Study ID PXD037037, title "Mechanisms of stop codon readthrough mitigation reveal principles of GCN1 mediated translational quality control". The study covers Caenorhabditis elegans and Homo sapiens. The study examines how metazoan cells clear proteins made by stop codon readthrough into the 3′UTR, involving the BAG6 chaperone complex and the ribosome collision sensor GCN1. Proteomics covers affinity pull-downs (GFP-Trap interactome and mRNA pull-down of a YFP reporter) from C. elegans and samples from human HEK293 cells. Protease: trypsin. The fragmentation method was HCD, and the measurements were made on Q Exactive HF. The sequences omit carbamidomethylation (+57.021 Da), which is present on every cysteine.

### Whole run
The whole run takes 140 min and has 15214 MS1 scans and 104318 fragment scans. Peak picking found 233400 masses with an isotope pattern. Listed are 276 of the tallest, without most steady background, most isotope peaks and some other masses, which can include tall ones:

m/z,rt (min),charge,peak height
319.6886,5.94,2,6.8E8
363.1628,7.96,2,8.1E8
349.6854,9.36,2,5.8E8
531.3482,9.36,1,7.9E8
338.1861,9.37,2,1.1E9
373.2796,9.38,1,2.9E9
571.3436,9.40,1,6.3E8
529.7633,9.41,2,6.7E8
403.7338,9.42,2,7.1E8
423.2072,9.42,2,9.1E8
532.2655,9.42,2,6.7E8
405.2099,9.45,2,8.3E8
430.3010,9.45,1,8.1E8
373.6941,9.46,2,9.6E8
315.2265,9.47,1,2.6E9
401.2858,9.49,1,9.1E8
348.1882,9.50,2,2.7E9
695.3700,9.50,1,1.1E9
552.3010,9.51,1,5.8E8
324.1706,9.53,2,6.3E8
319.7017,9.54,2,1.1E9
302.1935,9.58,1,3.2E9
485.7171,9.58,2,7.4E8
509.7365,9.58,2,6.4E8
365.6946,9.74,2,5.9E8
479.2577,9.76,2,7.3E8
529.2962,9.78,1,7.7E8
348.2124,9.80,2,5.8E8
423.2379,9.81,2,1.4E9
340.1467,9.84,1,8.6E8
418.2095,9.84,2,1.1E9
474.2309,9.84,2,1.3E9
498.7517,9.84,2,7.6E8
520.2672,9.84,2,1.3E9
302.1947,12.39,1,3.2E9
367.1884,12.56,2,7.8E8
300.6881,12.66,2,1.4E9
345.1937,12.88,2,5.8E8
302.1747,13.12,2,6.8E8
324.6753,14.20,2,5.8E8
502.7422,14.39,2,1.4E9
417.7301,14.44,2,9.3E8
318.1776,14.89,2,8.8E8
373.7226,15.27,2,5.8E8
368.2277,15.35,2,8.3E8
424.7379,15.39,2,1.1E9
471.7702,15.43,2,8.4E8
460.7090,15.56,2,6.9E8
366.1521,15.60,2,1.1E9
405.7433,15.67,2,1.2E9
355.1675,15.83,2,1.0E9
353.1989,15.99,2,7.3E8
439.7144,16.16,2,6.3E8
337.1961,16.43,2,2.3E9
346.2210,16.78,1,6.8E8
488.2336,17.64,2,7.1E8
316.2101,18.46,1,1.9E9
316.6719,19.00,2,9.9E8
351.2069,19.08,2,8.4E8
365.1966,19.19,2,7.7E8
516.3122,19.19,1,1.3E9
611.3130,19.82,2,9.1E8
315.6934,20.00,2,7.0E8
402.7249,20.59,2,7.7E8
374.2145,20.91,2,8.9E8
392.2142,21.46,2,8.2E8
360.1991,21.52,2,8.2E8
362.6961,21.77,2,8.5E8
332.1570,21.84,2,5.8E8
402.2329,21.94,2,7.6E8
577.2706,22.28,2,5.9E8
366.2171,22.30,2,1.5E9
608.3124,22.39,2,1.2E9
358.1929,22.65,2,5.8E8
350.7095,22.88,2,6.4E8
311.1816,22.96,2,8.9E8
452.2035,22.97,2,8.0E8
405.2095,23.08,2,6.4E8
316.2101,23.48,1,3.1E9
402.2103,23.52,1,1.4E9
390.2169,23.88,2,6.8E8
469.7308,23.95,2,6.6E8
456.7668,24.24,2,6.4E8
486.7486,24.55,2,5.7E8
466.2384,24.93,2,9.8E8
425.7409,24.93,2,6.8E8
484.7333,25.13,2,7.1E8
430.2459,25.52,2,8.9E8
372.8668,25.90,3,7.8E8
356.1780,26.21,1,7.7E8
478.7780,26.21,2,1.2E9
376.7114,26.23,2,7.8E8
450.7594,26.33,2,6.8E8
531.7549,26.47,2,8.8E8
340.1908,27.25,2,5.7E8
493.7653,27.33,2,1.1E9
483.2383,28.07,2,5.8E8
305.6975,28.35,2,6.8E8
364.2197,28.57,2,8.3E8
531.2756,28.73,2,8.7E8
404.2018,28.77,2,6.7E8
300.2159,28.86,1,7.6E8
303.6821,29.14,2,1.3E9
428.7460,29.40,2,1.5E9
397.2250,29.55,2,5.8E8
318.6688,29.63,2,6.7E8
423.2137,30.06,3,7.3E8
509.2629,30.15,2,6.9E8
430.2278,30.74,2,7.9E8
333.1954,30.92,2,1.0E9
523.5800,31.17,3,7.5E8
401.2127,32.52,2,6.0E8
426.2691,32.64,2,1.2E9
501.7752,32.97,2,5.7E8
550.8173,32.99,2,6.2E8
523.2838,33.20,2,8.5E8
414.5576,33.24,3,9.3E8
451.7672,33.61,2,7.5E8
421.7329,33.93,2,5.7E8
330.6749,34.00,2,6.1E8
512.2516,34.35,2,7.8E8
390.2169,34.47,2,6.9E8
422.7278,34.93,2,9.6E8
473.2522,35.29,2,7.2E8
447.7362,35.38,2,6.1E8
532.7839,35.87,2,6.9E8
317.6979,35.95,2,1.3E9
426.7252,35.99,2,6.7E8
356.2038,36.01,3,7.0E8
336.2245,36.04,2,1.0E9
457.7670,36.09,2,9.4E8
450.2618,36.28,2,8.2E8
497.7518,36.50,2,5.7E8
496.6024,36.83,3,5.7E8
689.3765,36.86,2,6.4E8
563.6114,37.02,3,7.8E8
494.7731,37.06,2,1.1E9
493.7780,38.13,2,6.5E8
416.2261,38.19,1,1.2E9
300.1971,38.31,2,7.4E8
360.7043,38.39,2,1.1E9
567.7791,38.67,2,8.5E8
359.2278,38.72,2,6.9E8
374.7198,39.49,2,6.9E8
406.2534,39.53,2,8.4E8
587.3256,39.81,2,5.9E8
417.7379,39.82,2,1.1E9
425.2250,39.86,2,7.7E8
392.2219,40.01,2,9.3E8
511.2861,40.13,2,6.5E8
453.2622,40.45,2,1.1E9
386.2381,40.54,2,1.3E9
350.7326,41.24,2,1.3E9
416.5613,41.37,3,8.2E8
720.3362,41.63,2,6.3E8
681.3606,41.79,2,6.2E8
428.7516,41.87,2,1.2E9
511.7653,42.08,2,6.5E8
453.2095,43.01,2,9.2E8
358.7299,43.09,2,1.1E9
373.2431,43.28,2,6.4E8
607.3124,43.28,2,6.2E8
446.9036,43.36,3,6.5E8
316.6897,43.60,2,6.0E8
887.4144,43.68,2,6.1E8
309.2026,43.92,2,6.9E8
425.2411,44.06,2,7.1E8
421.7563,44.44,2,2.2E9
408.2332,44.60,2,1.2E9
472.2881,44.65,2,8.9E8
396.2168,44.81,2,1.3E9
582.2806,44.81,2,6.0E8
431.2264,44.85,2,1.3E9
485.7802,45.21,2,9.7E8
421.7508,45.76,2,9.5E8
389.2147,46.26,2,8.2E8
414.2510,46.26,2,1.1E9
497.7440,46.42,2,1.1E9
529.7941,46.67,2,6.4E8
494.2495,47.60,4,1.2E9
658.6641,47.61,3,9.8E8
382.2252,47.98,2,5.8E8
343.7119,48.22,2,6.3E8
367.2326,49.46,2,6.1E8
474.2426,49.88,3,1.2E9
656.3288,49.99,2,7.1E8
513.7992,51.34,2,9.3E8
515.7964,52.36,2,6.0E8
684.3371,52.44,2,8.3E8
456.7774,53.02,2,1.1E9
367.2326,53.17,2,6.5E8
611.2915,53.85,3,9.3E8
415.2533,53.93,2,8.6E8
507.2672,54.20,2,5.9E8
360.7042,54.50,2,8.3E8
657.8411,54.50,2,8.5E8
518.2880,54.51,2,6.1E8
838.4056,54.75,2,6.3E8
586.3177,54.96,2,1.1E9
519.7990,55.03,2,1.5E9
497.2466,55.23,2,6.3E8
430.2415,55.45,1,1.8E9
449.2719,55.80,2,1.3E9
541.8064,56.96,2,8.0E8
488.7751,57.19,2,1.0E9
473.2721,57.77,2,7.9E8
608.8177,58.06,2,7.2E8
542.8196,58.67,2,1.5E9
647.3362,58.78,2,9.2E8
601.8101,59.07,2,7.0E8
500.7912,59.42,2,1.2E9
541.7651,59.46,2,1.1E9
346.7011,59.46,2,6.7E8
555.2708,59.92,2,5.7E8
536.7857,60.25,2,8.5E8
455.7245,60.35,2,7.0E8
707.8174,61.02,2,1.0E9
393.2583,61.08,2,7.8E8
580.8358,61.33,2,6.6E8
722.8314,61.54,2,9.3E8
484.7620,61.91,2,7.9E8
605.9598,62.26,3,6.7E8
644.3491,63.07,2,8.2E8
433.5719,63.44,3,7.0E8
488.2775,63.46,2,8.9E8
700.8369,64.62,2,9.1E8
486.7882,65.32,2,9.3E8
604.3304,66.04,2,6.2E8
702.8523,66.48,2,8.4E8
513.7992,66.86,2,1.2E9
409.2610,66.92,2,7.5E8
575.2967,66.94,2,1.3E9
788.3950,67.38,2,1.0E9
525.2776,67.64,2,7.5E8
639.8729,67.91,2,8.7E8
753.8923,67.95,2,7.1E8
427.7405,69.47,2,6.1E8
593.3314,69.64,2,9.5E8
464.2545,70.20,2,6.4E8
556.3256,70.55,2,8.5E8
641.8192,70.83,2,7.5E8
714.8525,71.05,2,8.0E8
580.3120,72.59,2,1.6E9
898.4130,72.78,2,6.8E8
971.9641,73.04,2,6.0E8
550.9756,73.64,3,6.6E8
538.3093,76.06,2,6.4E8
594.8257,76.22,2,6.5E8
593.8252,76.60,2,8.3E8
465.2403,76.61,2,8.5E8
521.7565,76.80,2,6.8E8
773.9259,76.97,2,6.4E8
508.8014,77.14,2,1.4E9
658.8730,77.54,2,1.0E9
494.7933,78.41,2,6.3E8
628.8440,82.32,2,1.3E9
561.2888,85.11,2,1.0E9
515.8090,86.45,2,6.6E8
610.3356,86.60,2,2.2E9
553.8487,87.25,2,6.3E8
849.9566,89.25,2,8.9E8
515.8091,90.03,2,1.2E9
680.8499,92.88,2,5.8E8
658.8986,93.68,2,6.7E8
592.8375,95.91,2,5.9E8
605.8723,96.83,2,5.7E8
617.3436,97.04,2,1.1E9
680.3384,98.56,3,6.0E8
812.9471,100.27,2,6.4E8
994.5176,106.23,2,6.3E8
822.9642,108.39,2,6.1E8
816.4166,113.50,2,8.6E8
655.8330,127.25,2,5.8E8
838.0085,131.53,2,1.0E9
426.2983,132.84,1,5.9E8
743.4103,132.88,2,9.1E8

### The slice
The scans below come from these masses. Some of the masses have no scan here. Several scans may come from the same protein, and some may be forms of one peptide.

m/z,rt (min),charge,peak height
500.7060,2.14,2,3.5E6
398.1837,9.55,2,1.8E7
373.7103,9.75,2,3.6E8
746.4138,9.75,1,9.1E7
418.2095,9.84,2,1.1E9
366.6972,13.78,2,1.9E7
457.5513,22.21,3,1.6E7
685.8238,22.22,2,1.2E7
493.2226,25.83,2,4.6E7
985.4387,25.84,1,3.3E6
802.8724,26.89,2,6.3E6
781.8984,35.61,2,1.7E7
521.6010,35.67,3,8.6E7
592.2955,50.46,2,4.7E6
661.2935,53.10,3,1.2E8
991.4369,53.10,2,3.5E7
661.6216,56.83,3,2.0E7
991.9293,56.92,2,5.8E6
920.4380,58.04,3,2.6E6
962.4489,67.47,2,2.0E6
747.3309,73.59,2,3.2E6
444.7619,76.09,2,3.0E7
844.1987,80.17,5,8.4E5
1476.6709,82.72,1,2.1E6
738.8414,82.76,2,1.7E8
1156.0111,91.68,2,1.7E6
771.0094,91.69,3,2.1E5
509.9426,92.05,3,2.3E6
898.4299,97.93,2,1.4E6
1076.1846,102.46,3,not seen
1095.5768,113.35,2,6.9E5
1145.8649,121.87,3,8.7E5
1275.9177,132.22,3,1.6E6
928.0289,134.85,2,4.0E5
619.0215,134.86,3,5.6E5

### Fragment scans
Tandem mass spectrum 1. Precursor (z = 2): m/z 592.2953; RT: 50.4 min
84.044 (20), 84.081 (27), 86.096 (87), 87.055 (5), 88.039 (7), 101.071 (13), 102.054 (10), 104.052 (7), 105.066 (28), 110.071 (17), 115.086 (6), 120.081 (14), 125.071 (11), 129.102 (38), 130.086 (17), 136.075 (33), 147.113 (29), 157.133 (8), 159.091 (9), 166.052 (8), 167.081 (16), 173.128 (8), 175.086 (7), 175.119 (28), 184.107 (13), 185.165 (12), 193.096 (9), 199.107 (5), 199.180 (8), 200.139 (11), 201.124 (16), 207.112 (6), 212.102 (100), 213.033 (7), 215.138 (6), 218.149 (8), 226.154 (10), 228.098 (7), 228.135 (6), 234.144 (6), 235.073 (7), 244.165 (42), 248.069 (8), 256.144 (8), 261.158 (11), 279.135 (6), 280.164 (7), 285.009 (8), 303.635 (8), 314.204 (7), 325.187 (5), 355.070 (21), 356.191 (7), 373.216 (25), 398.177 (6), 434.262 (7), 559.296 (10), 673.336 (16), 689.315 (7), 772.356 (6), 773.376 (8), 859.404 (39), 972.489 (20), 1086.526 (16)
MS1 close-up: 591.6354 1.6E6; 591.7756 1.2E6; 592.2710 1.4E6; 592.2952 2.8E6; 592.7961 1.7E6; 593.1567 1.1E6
Fragment ions: 175.119 = y1, 373.216 = y3, 559.296 = y4, 673.336 = y5, 859.404 = y7, 972.489 = y8, 1086.526 = y9, 212.102 = b2, 325.187 = b3, 356.191 = y3-NH3, 184.107 = a2, 84.044 = imm E-H2O, 86.096 = imm L/I, 87.055 = imm N, 102.054 = imm E, 159.091 = imm W
Top candidate: PNIGENWPTR
Probability correct: 99%
From: RNA helicase aquarius (AQR, O60306, Homo sapiens)

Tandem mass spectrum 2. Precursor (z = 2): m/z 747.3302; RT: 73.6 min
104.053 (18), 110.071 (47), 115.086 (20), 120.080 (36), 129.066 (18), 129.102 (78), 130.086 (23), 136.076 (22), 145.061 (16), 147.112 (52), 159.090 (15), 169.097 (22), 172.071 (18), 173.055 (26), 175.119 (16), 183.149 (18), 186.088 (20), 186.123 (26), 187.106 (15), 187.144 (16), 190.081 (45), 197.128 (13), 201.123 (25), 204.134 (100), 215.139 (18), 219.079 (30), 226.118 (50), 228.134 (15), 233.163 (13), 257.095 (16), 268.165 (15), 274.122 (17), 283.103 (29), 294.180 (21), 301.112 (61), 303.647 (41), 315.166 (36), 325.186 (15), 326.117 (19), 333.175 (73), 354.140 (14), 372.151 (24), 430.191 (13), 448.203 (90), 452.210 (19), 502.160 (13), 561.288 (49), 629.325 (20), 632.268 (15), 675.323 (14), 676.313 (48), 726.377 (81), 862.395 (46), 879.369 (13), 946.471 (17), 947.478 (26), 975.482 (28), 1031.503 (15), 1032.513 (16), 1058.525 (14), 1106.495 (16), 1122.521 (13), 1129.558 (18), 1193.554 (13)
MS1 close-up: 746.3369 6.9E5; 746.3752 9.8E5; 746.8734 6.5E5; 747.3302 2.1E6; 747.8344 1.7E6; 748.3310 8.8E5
Fragment ions: 147.112 = y1, 204.134 = y2, 333.175 = y3, 448.203 = y4, 561.288 = y5, 676.313 = y6, 862.395 = y7, 975.482 = y8, 1122.521 = y9, 1193.554 = y10, 173.055 = b2, 301.112 = b3, 372.151 = b4, 632.268 = b6, 129.102 = y1-H2O, 130.086 = y1-NH3, 186.123 = y2-H2O, 187.106 = y2-NH3, 315.166 = y3-H2O, 430.191 = y4-H2O, 1129.558 = y10-CH4SO, 283.103 = b3-H2O, 354.140 = b4-H2O, 502.160 = b5-NH3, 145.061 = a2, 186.088 = internal GQ, 219.079 = internal AM(+15.99), 104.053 = imm M, 159.090 = imm W
Top candidate: DGQAM(+15.99)LWDLN(+0.98)EGK
Probability correct: 99%
From: Small ribosomal subunit protein RACK1 (RACK1, P63244, Homo sapiens) (or a close relative)

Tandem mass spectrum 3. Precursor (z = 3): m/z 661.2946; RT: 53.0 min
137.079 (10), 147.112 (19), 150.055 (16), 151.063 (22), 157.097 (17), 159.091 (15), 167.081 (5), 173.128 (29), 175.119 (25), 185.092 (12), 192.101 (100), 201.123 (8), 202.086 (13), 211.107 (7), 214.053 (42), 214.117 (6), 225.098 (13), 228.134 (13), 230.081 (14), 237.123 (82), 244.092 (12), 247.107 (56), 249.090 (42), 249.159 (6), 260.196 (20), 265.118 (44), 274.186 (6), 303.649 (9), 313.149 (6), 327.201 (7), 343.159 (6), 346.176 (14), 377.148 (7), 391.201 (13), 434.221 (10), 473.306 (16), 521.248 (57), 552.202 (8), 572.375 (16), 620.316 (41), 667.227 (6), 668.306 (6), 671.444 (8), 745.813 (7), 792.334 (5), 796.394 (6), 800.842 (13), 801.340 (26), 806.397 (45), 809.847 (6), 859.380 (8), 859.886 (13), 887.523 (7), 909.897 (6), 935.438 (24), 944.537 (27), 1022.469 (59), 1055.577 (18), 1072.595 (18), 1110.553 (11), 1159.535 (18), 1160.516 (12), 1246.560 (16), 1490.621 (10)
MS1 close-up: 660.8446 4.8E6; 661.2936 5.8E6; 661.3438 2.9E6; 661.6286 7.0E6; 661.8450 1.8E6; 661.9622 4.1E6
Fragment ions: 175.119 = y1, 274.186 = y2, 434.221 = y3, 521.248 = y4, 620.316 = y5, 806.397 = y6, 935.438 = y7, 1022.469 = y8, 1159.535 = y9, 1246.560 = y10, 1490.621 = y12, 745.813 = y12++, 809.847 = y13++, 859.380 = y14++, 909.897 = y15++, 265.118 = b2, 800.842 = y13-H2O++, 801.340 = y13-NH3++, 247.107 = b2-H2O, 346.176 = b3-H2O, 237.123 = a2, 173.128 = internal TV-CO, 201.123 = internal TV, 225.098 = internal SH, 228.134 = internal VQ, 244.092 = internal QD, 343.159 = internal VQD, 159.091 = imm W, 859.886 = y14++ M+1
Top candidate: YTVQDESHSEWVSCVR
Probability correct: 99%
From: Small ribosomal subunit protein RACK1 (RACK1, P63244, Homo sapiens)

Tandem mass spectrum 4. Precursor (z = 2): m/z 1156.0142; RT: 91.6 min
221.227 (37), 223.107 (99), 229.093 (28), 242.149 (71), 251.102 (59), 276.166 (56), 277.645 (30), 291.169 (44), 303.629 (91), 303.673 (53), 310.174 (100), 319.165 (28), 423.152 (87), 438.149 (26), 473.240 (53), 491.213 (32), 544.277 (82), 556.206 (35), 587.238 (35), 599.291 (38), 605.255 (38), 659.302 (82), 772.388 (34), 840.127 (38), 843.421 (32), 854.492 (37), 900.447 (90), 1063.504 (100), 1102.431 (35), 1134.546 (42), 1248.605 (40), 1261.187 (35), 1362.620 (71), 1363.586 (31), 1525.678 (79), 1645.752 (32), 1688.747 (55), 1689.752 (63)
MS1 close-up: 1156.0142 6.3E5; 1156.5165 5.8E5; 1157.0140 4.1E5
Fragment ions: 310.174 = y2, 473.240 = y3, 544.277 = y4, 659.302 = y5, 772.388 = y6, 843.421 = y7, 900.447 = y8, 1063.504 = y9, 1134.546 = y10, 1248.605 = y11, 1362.620 = y12, 1525.678 = y13, 1688.747 = y14, 251.102 = b2, 423.152 = b4, 605.255 = b6-H2O, 223.107 = a2, 229.093 = internal NN, 242.149 = internal GAL, 1689.752 = y14 M+1
Top candidate: SYGDSLYYNNAYGALDAYYK
Probability correct: 99%
From: RNA-binding protein 4 (RBM4, Q9BWF3, Homo sapiens)

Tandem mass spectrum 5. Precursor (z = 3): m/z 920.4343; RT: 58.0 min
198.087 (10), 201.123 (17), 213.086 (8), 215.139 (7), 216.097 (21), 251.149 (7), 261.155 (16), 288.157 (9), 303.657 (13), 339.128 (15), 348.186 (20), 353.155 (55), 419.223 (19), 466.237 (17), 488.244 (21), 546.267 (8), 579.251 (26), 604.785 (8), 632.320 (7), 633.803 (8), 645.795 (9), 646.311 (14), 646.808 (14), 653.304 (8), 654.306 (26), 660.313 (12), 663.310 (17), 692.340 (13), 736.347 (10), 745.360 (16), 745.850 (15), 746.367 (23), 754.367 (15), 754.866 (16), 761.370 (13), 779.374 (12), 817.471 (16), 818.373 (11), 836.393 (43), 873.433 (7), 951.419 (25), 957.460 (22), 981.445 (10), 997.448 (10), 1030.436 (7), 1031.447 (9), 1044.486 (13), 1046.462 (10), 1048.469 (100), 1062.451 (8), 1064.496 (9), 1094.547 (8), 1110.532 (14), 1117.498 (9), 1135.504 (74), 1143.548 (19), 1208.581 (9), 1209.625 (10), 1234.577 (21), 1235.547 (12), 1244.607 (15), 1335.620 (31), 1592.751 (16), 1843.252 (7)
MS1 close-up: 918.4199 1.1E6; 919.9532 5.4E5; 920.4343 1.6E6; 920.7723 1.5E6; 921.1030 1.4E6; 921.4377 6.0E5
Fragment ions: no ion series assigned
Top candidate: unknown

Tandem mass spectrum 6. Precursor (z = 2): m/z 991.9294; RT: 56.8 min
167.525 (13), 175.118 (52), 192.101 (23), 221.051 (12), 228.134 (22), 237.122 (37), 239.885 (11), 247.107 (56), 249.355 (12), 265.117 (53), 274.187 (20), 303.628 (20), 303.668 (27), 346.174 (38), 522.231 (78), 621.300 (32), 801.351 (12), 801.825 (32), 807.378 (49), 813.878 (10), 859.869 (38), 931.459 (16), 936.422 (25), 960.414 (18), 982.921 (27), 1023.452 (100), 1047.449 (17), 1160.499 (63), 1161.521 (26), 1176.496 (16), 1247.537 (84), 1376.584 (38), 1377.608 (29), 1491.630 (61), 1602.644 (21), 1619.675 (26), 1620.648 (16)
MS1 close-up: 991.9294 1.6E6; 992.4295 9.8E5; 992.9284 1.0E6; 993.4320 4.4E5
Fragment ions: no ion series assigned
Top candidate: unknown

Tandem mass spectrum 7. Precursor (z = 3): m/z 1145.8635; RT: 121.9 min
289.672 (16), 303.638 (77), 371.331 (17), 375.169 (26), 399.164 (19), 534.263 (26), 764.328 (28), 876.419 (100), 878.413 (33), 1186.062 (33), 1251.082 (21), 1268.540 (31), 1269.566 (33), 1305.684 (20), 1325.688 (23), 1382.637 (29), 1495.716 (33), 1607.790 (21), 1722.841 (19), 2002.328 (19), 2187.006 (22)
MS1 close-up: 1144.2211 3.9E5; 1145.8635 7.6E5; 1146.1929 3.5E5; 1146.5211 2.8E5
Fragment ions: 534.263 = y4, 876.419 = y8, 1268.540 = y12, 1607.790 = y15, 1722.841 = y16, 1186.062 = y21++, 375.169 = b3, 399.164 = internal PDW, 764.328 = internal PDWLHD
Top candidate: NLM(+15.99)NTDCVVPDWLHDIILGYGDPSSAHYSK selected as M+2
Probability correct: 55%
Other possibilities: something unlisted (confidence 45%)
From: RNA helicase aquarius (AQR, O60306, Homo sapiens), if the peptide is right

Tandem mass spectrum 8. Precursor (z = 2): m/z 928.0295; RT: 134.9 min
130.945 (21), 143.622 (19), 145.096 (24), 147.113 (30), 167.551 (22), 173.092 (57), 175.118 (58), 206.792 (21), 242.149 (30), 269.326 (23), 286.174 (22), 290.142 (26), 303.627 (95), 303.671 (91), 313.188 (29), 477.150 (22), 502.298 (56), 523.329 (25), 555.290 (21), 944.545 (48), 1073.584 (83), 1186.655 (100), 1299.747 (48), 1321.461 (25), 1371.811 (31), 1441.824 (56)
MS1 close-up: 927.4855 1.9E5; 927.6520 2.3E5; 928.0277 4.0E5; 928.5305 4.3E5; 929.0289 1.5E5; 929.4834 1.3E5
Fragment ions: 175.118 = y1, 290.142 = y2, 502.298 = y4, 944.545 = y8, 1073.584 = y9, 1186.655 = y10, 1299.747 = y11, 1441.824 = y13, 173.092 = b2, 286.174 = b3, 145.096 = a2, 242.149 = internal LQ, 313.188 = internal ALQ
Top candidate: TALQAALLETLLDLVDR
Probability correct: 99%
From: Centrosomal protein of 72 kDa (CEP72, Q9P209, Homo sapiens)

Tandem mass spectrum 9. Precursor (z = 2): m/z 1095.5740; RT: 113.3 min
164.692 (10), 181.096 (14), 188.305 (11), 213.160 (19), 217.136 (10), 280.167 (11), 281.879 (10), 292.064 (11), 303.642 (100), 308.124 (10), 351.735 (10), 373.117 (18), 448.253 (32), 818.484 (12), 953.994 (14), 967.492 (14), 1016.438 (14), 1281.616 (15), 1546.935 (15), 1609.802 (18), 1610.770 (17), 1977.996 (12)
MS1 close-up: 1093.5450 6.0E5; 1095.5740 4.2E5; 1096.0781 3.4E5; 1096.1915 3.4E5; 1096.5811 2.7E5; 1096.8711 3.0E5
Fragment ions: 967.492 = y8, 1281.616 = y11, 1609.802 = y14, 1977.996 = y18, 213.160 = b2
Top candidate: IVAPTVSQINAEFVTQ(+0.98)LACK
Probability correct: 75%
Other possibilities: something unlisted (confidence 25%)
From: RNA helicase aquarius (AQR, O60306, Homo sapiens), if the peptide is right

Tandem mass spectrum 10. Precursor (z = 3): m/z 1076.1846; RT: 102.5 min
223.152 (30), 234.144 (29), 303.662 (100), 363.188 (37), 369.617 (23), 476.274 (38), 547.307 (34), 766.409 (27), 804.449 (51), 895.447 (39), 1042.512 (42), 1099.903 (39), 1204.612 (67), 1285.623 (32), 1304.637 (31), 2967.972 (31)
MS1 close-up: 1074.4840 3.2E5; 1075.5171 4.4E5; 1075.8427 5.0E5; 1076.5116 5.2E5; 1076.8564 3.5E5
Fragment ions: 234.144 = y2, 363.188 = y3, 476.274 = y4, 547.307 = y5, 804.449 = y8, 1204.612 = y12, 766.409 = b7, 895.447 = b8, 1042.512 = b9, 1285.623 = b12, 223.152 = a2
Top candidate: HILSSVEEFTAAQDSSAM(+15.99)VGEDVGSLALESK selected as M+3
Probability correct: 90%
From: Centrosomal protein of 72 kDa (CEP72, Q9P209, Homo sapiens)

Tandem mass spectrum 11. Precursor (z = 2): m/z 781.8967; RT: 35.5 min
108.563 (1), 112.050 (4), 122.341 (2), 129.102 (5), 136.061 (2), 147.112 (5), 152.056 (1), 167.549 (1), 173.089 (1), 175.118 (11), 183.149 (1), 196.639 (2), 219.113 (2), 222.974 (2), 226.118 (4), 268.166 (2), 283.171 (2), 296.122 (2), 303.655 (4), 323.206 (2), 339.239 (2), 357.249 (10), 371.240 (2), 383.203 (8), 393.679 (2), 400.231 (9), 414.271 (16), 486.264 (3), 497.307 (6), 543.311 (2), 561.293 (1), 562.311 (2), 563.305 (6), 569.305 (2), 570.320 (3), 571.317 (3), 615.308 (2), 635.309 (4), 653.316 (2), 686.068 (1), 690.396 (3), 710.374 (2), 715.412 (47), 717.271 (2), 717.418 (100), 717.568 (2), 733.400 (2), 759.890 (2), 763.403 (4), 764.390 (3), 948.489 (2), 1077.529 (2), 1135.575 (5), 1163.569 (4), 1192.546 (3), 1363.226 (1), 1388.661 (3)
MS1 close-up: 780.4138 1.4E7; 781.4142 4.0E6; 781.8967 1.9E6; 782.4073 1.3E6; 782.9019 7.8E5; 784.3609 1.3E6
Fragment ions: 175.118 = y1, 400.231 = y3, 733.400 = y6, 948.489 = y8, 1077.529 = y9, 1192.546 = y10, 371.240 = b3, 486.264 = b4, 615.308 = b5, 1163.569 = b10, 1388.661 = b12, 383.203 = y3-NH3, 1135.575 = a10
Top candidate: LTRDETNYGIPQR
Probability correct: 99%
From: Small ribosomal subunit protein RACK1 (RACK1, P63244, Homo sapiens)

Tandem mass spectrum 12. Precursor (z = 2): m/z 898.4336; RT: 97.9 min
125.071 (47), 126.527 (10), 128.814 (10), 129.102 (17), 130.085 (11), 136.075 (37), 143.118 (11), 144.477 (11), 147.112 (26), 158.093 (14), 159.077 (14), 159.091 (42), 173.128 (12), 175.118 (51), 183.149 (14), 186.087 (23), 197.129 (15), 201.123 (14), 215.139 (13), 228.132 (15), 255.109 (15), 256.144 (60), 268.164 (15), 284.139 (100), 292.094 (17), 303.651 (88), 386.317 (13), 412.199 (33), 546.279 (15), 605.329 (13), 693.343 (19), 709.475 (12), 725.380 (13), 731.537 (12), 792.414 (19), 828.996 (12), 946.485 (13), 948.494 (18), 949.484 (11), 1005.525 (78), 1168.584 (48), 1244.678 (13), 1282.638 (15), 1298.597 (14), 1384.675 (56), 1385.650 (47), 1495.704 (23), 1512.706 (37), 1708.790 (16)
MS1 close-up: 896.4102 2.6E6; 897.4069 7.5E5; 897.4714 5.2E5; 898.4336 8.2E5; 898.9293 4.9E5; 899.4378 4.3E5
Fragment ions: 175.118 = y1, 546.279 = y5, 693.343 = y6, 792.414 = y7, 948.494 = y9, 1005.525 = y10, 1168.584 = y11, 1384.675 = y13, 1512.706 = y14, 284.139 = b2, 412.199 = b3, 158.093 = y1-NH3, 1495.704 = y14-NH3, 256.144 = a2, 136.075 = imm Y, 159.091 = imm W
Top candidate: PWQSEYGGVVFGGWAR
Probability correct: 99%
From: RNA helicase aquarius (AQR, O60306, Homo sapiens)

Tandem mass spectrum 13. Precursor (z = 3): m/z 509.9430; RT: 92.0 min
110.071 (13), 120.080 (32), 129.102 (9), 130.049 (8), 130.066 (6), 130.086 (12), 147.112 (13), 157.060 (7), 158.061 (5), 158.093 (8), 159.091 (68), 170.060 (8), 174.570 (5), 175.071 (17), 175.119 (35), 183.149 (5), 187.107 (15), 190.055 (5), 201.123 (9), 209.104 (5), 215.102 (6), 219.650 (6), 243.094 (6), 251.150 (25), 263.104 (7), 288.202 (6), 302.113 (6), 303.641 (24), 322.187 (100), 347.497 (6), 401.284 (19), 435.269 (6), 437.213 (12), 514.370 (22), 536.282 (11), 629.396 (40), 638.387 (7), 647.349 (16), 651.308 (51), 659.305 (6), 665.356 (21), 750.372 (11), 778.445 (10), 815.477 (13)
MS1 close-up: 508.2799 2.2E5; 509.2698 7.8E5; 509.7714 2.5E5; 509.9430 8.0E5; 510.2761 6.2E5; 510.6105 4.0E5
Fragment ions: 175.119 = y1, 437.213 = y3, 536.282 = y4, 651.308 = y5, 750.372 = y6, 251.150 = b2, 322.187 = b3, 435.269 = b4, 665.356 = b6, 778.445 = b7, 158.093 = y1-NH3, 647.349 = b6-H2O, 187.107 = internal VD-CO, 209.104 = internal HA, 215.102 = internal VD, 263.104 = internal DF, 110.071 = imm H, 120.080 = imm F
Top candidate: LHALTELVDVDFR
Probability correct: 99%
From: Centrosomal protein of 72 kDa (CEP72, Q9P209, Homo sapiens)

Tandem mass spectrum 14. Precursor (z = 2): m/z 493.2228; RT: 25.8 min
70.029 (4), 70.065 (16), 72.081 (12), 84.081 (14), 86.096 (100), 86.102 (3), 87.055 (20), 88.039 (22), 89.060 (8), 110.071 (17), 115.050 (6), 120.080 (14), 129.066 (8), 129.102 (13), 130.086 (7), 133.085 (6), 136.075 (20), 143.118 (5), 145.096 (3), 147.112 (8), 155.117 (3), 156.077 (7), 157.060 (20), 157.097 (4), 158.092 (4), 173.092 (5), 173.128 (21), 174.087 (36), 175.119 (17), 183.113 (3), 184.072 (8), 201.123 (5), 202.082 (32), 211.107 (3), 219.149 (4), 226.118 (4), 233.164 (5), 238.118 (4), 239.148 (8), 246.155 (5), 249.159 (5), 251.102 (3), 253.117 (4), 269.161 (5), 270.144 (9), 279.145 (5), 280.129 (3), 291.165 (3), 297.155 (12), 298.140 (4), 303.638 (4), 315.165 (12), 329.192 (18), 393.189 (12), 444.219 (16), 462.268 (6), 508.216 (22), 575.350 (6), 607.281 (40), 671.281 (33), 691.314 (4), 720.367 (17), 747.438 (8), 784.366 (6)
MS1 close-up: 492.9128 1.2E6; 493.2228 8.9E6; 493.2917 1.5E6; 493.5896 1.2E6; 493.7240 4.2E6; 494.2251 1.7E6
Fragment ions: 175.119 = y1, 246.155 = y2, 393.189 = y3, 508.216 = y4, 671.281 = y5, 784.366 = y6, 202.082 = b2, 315.165 = b3, 158.092 = y1-NH3, 329.192 = y3-CH4SO, 444.219 = y4-CH4SO, 607.281 = y5-CH4SO, 720.367 = y6-CH4SO, 184.072 = b2-H2O, 297.155 = b3-H2O, 298.140 = b3-NH3, 87.055 = a1, 174.087 = a2, 173.128 = internal SL-CO, 183.113 = internal SL-H2O, 201.123 = internal SL, 86.096 = imm L/I, 88.039 = imm D, 136.075 = imm Y
Top candidate: NSLYDM(+15.99)AR
Probability correct: 99%
From: RNA-binding protein 4 (RBM4, Q9BWF3, Homo sapiens) (or a close relative)

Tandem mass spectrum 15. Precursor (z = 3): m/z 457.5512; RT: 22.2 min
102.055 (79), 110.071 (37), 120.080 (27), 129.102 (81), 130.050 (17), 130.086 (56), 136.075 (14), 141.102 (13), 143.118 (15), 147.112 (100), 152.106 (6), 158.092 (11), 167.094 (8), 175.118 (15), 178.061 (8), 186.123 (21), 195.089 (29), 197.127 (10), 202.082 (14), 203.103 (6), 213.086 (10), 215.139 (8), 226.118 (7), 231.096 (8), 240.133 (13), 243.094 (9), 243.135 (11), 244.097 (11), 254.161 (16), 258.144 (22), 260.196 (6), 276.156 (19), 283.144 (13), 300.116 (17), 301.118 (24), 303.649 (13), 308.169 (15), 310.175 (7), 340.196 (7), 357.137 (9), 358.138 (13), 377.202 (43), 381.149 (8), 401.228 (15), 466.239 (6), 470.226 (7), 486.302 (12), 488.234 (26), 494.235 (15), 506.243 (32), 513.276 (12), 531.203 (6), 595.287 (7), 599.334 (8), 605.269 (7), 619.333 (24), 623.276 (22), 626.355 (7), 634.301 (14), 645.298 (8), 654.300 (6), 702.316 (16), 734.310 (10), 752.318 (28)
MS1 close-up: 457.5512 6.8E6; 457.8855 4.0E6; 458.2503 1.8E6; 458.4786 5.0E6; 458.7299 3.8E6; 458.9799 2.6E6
Fragment ions: 147.112 = y1, 276.156 = y2, 377.202 = y3, 506.243 = y4, 619.333 = y5, 308.169 = b3, 494.235 = b5, 623.276 = b6, 752.318 = b7, 129.102 = y1-H2O, 130.086 = y1-NH3, 258.144 = y2-H2O, 488.234 = y4-H2O, 605.269 = b6-H2O, 734.310 = b7-H2O, 143.118 = a2, 466.239 = a5, 167.094 = internal GH-CO, 195.089 = internal GH, 203.103 = internal ET-CO, 213.086 = internal ET-H2O, 215.139 = internal EL-CO, 231.096 = internal ET, 243.135 = internal EL, 381.149 = internal GHGE, 102.055 = imm E, 110.071 = imm H
Top candidate: LGHGEEELETEK
Probability correct: 99%
From: RNA helicase aquarius (AQR, O60306, Homo sapiens)

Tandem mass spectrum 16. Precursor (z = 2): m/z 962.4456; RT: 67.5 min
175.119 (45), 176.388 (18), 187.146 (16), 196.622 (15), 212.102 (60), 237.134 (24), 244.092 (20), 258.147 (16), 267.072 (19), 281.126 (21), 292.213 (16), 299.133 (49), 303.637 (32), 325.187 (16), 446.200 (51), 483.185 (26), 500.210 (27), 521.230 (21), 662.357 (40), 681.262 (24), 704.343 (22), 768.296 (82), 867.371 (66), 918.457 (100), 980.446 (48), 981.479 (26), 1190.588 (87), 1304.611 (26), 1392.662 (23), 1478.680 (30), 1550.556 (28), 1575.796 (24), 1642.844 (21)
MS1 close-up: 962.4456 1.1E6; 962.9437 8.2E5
Fragment ions: 521.230 = y4, 681.262 = y5, 768.296 = y6, 867.371 = y7, 980.446 = y8, 1190.588 = y10, 1304.611 = y11, 1478.680 = y13, 446.200 = b4, 299.133 = internal SPN, 325.187 = internal NPI, 500.210 = internal PNSSN
Top candidate: FSPNSSNPIIVSCGW(+15.99)DK
Probability correct: 70%
Other possibilities: something unlisted (confidence 30%)
From: Small ribosomal subunit protein RACK1 (RACK1, P63244, Homo sapiens), if the peptide is right

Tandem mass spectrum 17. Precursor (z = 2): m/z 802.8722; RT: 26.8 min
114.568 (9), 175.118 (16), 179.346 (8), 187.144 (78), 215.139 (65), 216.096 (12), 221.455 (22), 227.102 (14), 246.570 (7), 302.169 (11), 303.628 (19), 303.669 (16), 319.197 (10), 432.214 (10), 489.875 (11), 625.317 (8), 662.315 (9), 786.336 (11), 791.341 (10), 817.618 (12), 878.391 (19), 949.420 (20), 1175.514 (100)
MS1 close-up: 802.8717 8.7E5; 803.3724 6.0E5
Fragment ions: 175.118 = y1, 432.214 = y3, 662.315 = y5, 791.341 = y6, 878.391 = y7, 949.420 = y8, 1175.514 = y10, 215.139 = b2, 302.169 = b3, 187.144 = a2, 216.096 = internal SQ, 227.102 = internal PE
Top candidate: TLSQPEASETEEQR
Probability correct: 99%
From: Centrosomal protein of 72 kDa (CEP72, Q9P209, Homo sapiens)

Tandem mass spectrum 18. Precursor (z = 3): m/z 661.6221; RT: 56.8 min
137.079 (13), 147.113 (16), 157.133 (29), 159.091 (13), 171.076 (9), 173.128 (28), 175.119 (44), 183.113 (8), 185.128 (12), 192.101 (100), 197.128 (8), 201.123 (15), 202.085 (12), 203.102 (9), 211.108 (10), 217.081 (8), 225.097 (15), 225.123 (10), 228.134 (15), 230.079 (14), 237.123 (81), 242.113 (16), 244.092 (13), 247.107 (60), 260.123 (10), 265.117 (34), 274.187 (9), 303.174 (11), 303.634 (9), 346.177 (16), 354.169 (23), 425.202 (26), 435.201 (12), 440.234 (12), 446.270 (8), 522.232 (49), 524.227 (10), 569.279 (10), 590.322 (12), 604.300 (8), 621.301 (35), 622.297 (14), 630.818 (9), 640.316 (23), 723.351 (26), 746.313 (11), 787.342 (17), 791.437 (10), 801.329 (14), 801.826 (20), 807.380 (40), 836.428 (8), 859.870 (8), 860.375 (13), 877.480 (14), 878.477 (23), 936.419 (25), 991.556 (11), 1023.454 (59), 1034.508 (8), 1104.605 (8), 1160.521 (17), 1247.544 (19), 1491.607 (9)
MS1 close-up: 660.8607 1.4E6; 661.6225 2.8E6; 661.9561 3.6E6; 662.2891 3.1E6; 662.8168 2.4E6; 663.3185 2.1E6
Fragment ions: no ion series assigned
Top candidate: no reliable match

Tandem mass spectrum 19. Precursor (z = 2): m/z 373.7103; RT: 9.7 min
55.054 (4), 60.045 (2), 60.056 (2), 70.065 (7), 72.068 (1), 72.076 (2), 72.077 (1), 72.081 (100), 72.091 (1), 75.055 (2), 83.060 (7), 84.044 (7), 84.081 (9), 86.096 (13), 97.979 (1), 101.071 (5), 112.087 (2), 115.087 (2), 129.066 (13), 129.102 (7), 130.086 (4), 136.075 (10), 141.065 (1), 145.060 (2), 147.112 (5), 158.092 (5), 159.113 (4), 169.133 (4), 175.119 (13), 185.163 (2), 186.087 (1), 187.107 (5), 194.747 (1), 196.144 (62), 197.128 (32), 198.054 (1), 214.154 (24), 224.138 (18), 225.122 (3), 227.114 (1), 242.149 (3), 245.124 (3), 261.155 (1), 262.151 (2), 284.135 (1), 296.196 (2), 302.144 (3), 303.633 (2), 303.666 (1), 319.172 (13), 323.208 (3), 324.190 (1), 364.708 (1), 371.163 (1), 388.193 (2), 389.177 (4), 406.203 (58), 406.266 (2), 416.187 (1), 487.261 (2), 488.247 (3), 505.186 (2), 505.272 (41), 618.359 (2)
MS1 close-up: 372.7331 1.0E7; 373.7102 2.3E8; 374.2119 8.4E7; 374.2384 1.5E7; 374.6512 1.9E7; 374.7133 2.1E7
Fragment ions: 175.119 = y1, 262.151 = y2, 319.172 = y3, 406.203 = y4, 505.272 = y5, 618.359 = y6, 242.149 = b2, 158.092 = y1-NH3, 245.124 = y2-NH3, 302.144 = y3-NH3, 388.193 = y4-H2O, 389.177 = y4-NH3, 487.261 = y5-H2O, 488.247 = y5-NH3, 224.138 = b2-H2O, 225.122 = b2-NH3, 323.208 = b3-H2O, 324.190 = b3-NH3, 101.071 = a1, 214.154 = a2, 364.708 = prec-H2O++, 145.060 = internal SG, 159.113 = internal VS-CO, 187.107 = internal VS, 60.045 = imm S, 72.081 = imm V, 84.044 = imm Q-NH3, 86.096 = imm L/I, 112.087 = imm R-NH3
Top candidate: QIVSGSR
Probability correct: 99%
From: Small ribosomal subunit protein RACK1 (RACK1, P63244, Homo sapiens) (or a close relative)

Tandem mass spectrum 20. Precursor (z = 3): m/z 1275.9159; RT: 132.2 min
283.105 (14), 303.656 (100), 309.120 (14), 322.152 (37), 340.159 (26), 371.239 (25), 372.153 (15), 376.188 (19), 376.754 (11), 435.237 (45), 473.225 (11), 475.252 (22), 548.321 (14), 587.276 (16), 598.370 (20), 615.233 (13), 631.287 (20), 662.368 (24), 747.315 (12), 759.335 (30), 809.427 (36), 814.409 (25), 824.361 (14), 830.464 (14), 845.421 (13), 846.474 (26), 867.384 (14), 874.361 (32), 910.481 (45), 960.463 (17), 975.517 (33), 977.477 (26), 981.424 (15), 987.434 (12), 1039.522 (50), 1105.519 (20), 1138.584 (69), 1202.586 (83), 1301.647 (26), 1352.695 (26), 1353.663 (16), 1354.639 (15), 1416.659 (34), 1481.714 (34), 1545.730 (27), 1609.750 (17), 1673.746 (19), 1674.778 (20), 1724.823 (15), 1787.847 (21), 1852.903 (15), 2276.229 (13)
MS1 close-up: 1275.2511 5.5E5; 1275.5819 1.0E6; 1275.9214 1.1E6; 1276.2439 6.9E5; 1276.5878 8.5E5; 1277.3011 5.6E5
Fragment ions: 322.152 = y2, 435.237 = y3, 548.321 = y4, 662.368 = y5, 809.427 = y6, 910.481 = y7, 1039.522 = y8, 1202.586 = y9, 1301.647 = y10, 1416.659 = y11, 1545.730 = y12, 1787.847 = y15, 475.252 = b4, 814.409 = b7, 977.477 = b8, 1105.519 = b9, 371.239 = y3-CH4SO, 598.370 = y5-CH4SO, 975.517 = y8-CH4SO, 1138.584 = y9-CH4SO, 1481.714 = y12-CH4SO, 960.463 = b8-NH3, 340.159 = internal PNQ, 372.153 = internal QQD, 376.188 = internal FLD, 759.335 = internal PNQYQQ
Top candidate: VFLDPNQYQQDMTN(+0.98)TIQNGAEDVYETFNIIM(+15.99)R selected as M+1
Probability correct: 35%
Other possibilities: VFLDPNQYQQDMTNTIQN(+0.98)GAEDVYETFNIIM(+15.99)R selected as M+1 (confidence 25%); VFLDPNQYQQDMTNTIQ(+0.98)NGAEDVYETFNIIM(+15.99)R selected as M+1 (confidence 10%); VFLDPNQYQQDMTNTIQNGAEDVYETFNIIM(+15.99)R selected as M+2 (confidence 10%); something unlisted (confidence 20%)
From: RNA helicase aquarius (AQR, O60306, Homo sapiens), if the peptide is right

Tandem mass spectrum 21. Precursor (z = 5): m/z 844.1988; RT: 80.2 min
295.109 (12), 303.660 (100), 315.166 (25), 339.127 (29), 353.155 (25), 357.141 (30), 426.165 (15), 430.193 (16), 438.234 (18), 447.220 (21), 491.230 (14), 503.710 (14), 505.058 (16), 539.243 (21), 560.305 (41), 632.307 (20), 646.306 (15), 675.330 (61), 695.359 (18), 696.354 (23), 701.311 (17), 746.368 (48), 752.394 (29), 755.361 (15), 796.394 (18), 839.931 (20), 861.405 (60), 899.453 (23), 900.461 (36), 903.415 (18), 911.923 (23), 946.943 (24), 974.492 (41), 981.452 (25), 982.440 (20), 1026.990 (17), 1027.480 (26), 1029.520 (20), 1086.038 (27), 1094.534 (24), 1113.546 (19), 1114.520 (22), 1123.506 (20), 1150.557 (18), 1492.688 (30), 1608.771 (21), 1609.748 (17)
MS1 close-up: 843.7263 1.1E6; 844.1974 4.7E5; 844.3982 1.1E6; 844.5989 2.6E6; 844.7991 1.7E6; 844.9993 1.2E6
Fragment ions: 447.220 = y4, 560.305 = y5, 675.330 = y6, 861.405 = y7, 974.492 = y8, 946.943 = y18++, 903.415 = y26+++, 353.155 = b3, 981.452 = b9, 491.230 = b9++, 1094.534 = b10, 315.166 = y3-H2O, 430.193 = y4-NH3, 1609.748 = y31-H2O++, 646.306 = b12-H2O++, 746.368 = b14-H2O++, 796.394 = b15-NH3++, 357.141 = internal SPDG
Top candidate: TNHIGHTGYLNTVTVSPDGSLCASGGKDGQAM(+15.99)LWDLNEGK
Probability correct: 90%
From: Small ribosomal subunit protein RACK1 (RACK1, P63244, Homo sapiens)

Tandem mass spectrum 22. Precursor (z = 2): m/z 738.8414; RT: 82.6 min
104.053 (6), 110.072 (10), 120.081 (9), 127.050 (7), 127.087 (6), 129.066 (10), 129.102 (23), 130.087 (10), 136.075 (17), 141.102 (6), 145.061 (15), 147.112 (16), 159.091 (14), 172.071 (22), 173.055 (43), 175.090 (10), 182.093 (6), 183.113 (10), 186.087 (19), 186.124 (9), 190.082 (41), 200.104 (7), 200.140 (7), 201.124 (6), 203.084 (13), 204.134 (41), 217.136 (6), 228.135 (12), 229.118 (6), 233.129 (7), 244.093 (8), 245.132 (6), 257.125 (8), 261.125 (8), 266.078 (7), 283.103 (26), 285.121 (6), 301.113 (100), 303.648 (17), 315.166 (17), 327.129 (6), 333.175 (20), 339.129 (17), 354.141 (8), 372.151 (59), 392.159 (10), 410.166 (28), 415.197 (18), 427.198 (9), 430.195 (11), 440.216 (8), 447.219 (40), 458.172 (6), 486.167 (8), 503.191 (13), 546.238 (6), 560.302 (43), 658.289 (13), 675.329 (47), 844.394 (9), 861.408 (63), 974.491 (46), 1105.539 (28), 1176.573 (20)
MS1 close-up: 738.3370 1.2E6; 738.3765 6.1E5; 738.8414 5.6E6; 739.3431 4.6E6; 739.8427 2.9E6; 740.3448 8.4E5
Compared with scan 2, this peptide measures about 16.98 Da lighter. The peaks in common include that scan's b2, b3, b4, y1, y2 and y3. Shifted by that mass: that scan's y9 to 1105.539, y10 to 1176.573.
Fragment ions: 147.112 = y1, 204.134 = y2, 333.175 = y3, 447.219 = y4, 560.302 = y5, 675.329 = y6, 861.408 = y7, 974.491 = y8, 1105.539 = y9, 1176.573 = y10, 173.055 = b2, 301.113 = b3, 372.151 = b4, 503.191 = b5, 129.102 = y1-H2O, 130.087 = y1-NH3, 186.124 = y2-H2O, 315.166 = y3-H2O, 430.195 = y4-NH3, 283.103 = b3-H2O, 354.141 = b4-H2O, 486.167 = b5-NH3, 145.061 = a2, 175.090 = internal AM-CO, 186.087 = internal GQ, 200.104 = internal QA, 200.140 = internal LN-CO, 201.124 = internal DL-CO, 203.084 = internal AM, 217.136 = internal ML-CO, 228.135 = internal LN, 229.118 = internal DL, 244.093 = internal NE, 245.132 = internal ML, 257.125 = internal GQA, 415.197 = internal LWD, 546.238 = internal MLWD, 104.053 = imm M, 159.091 = imm W
Top candidate: DGQAMLWDLNEGK
Probability correct: 99%
From: Small ribosomal subunit protein RACK1 (RACK1, P63244, Homo sapiens) (or a close relative)

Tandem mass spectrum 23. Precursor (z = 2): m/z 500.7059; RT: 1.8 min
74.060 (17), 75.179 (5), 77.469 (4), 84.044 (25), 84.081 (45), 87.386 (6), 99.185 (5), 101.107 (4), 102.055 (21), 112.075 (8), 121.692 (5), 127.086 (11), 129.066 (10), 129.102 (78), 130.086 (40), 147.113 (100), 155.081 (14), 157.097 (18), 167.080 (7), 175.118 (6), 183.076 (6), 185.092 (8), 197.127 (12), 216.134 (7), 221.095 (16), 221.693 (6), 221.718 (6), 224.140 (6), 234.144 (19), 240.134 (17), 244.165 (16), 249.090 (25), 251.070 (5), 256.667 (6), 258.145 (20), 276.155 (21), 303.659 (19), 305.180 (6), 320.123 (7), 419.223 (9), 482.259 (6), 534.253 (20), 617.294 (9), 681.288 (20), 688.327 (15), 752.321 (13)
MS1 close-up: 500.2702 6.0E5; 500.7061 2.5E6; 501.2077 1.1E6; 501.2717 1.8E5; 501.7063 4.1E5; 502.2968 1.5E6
Fragment ions: 147.113 = y1, 234.144 = y2, 305.180 = y3, 419.223 = y4, 534.253 = y5, 681.288 = y6, 752.321 = y7, 249.090 = b2, 320.123 = b3, 129.102 = y1-H2O, 130.086 = y1-NH3, 216.134 = y2-H2O, 688.327 = y7-CH4SO, 185.092 = b2-CH4SO, 221.095 = a2, 74.060 = imm T, 84.081 = imm K-NH3, 101.107 = imm K
Top candidate: M(+15.99)TAM(+15.99)DNASK
Probability correct: 99%
From: ATP synthase F(1) complex subunit gamma, mitochondrial (ATP5F1C, P36542, Homo sapiens)

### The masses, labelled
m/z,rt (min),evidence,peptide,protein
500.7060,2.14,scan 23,M(+15.99)TAM(+15.99)DNASK,ATP5F1C
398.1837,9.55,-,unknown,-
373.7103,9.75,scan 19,QIVSGSR,RACK1 (or a close relative)
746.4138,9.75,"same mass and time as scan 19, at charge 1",QIVSGSR,RACK1 (or a close relative)
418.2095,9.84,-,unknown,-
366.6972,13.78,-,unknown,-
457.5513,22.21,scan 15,LGHGEEELETEK,AQR
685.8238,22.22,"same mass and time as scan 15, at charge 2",LGHGEEELETEK,AQR
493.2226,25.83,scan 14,NSLYDM(+15.99)AR,RBM4 (or a close relative)
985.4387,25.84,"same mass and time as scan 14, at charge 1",NSLYDM(+15.99)AR,RBM4 (or a close relative)
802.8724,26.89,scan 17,TLSQPEASETEEQR,CEP72
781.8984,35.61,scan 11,LTRDETNYGIPQR,RACK1
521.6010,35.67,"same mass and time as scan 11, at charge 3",LTRDETNYGIPQR,RACK1
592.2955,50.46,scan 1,PNIGENWPTR,AQR
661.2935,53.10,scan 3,YTVQDESHSEWVSCVR,RACK1
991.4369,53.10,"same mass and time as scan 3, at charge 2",YTVQDESHSEWVSCVR,RACK1
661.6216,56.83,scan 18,unknown,-
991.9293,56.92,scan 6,unknown,-
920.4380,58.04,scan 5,unknown,-
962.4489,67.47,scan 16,FSPNSSNPIIVSCGW(+15.99)DK (uncertain),"RACK1, if the peptide is right"
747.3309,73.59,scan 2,DGQAM(+15.99)LWDLN(+0.98)EGK,RACK1 (or a close relative)
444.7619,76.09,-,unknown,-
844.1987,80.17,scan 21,TNHIGHTGYLNTVTVSPDGSLCASGGKDGQAM(+15.99)LWDLNEGK,RACK1
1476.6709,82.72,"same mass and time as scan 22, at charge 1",DGQAMLWDLNEGK,RACK1 (or a close relative)
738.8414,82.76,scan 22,DGQAMLWDLNEGK,RACK1 (or a close relative)
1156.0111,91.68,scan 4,SYGDSLYYNNAYGALDAYYK,RBM4
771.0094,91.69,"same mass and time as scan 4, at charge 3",SYGDSLYYNNAYGALDAYYK,RBM4
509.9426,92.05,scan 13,LHALTELVDVDFR,CEP72
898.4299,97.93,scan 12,PWQSEYGGVVFGGWAR,AQR
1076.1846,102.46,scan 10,HILSSVEEFTAAQDSSAM(+15.99)VGEDVGSLALESK selected as M+3,CEP72
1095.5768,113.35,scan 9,IVAPTVSQINAEFVTQ(+0.98)LACK (uncertain),"AQR, if the peptide is right"
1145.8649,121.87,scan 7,NLM(+15.99)NTDCVVPDWLHDIILGYGDPSSAHYSK selected as M+2 (uncertain),"AQR, if the peptide is right"
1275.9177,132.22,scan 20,VFLDPNQYQQDMTN(+0.98)TIQNGAEDVYETFNIIM(+15.99)R selected as M+1 (only a guess),"AQR, if the peptide is right"
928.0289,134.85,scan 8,TALQAALLETLLDLVDR,CEP72
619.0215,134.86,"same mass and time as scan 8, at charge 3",TALQAALLETLLDLVDR,CEP72

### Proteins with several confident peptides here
- Scans 1, 12 and 15: 3 peptides of RNA helicase aquarius (AQR, O60306, Homo sapiens). These scans cover residues 494-509, 525-534 and 879-890 of its 1485 residues. Scans 7, 9 and 20 may belong here too.
- Scans 2, 3, 11, 19, 21 and 22: 5 peptides of Small ribosomal subunit protein RACK1 (RACK1, P63244, Homo sapiens). These scans cover residues 45-57, 119-125, 140-155 and 186-225 of its 317 residues. 2 of the peptides could also come from a close relative. Scan 16 may belong here too.
- Scans 4 and 14: 2 peptides of RNA-binding protein 4 (RBM4, Q9BWF3, Homo sapiens). These scans cover residues 204-223 and 342-349 of its 364 residues. 1 of the peptides could also come from a close relative.
- Scans 8, 10, 13 and 17: 4 peptides of Centrosomal protein of 72 kDa (CEP72, Q9P209, Homo sapiens). These scans cover residues 97-109, 380-393, 416-432 and 452-482 of its 647 residues.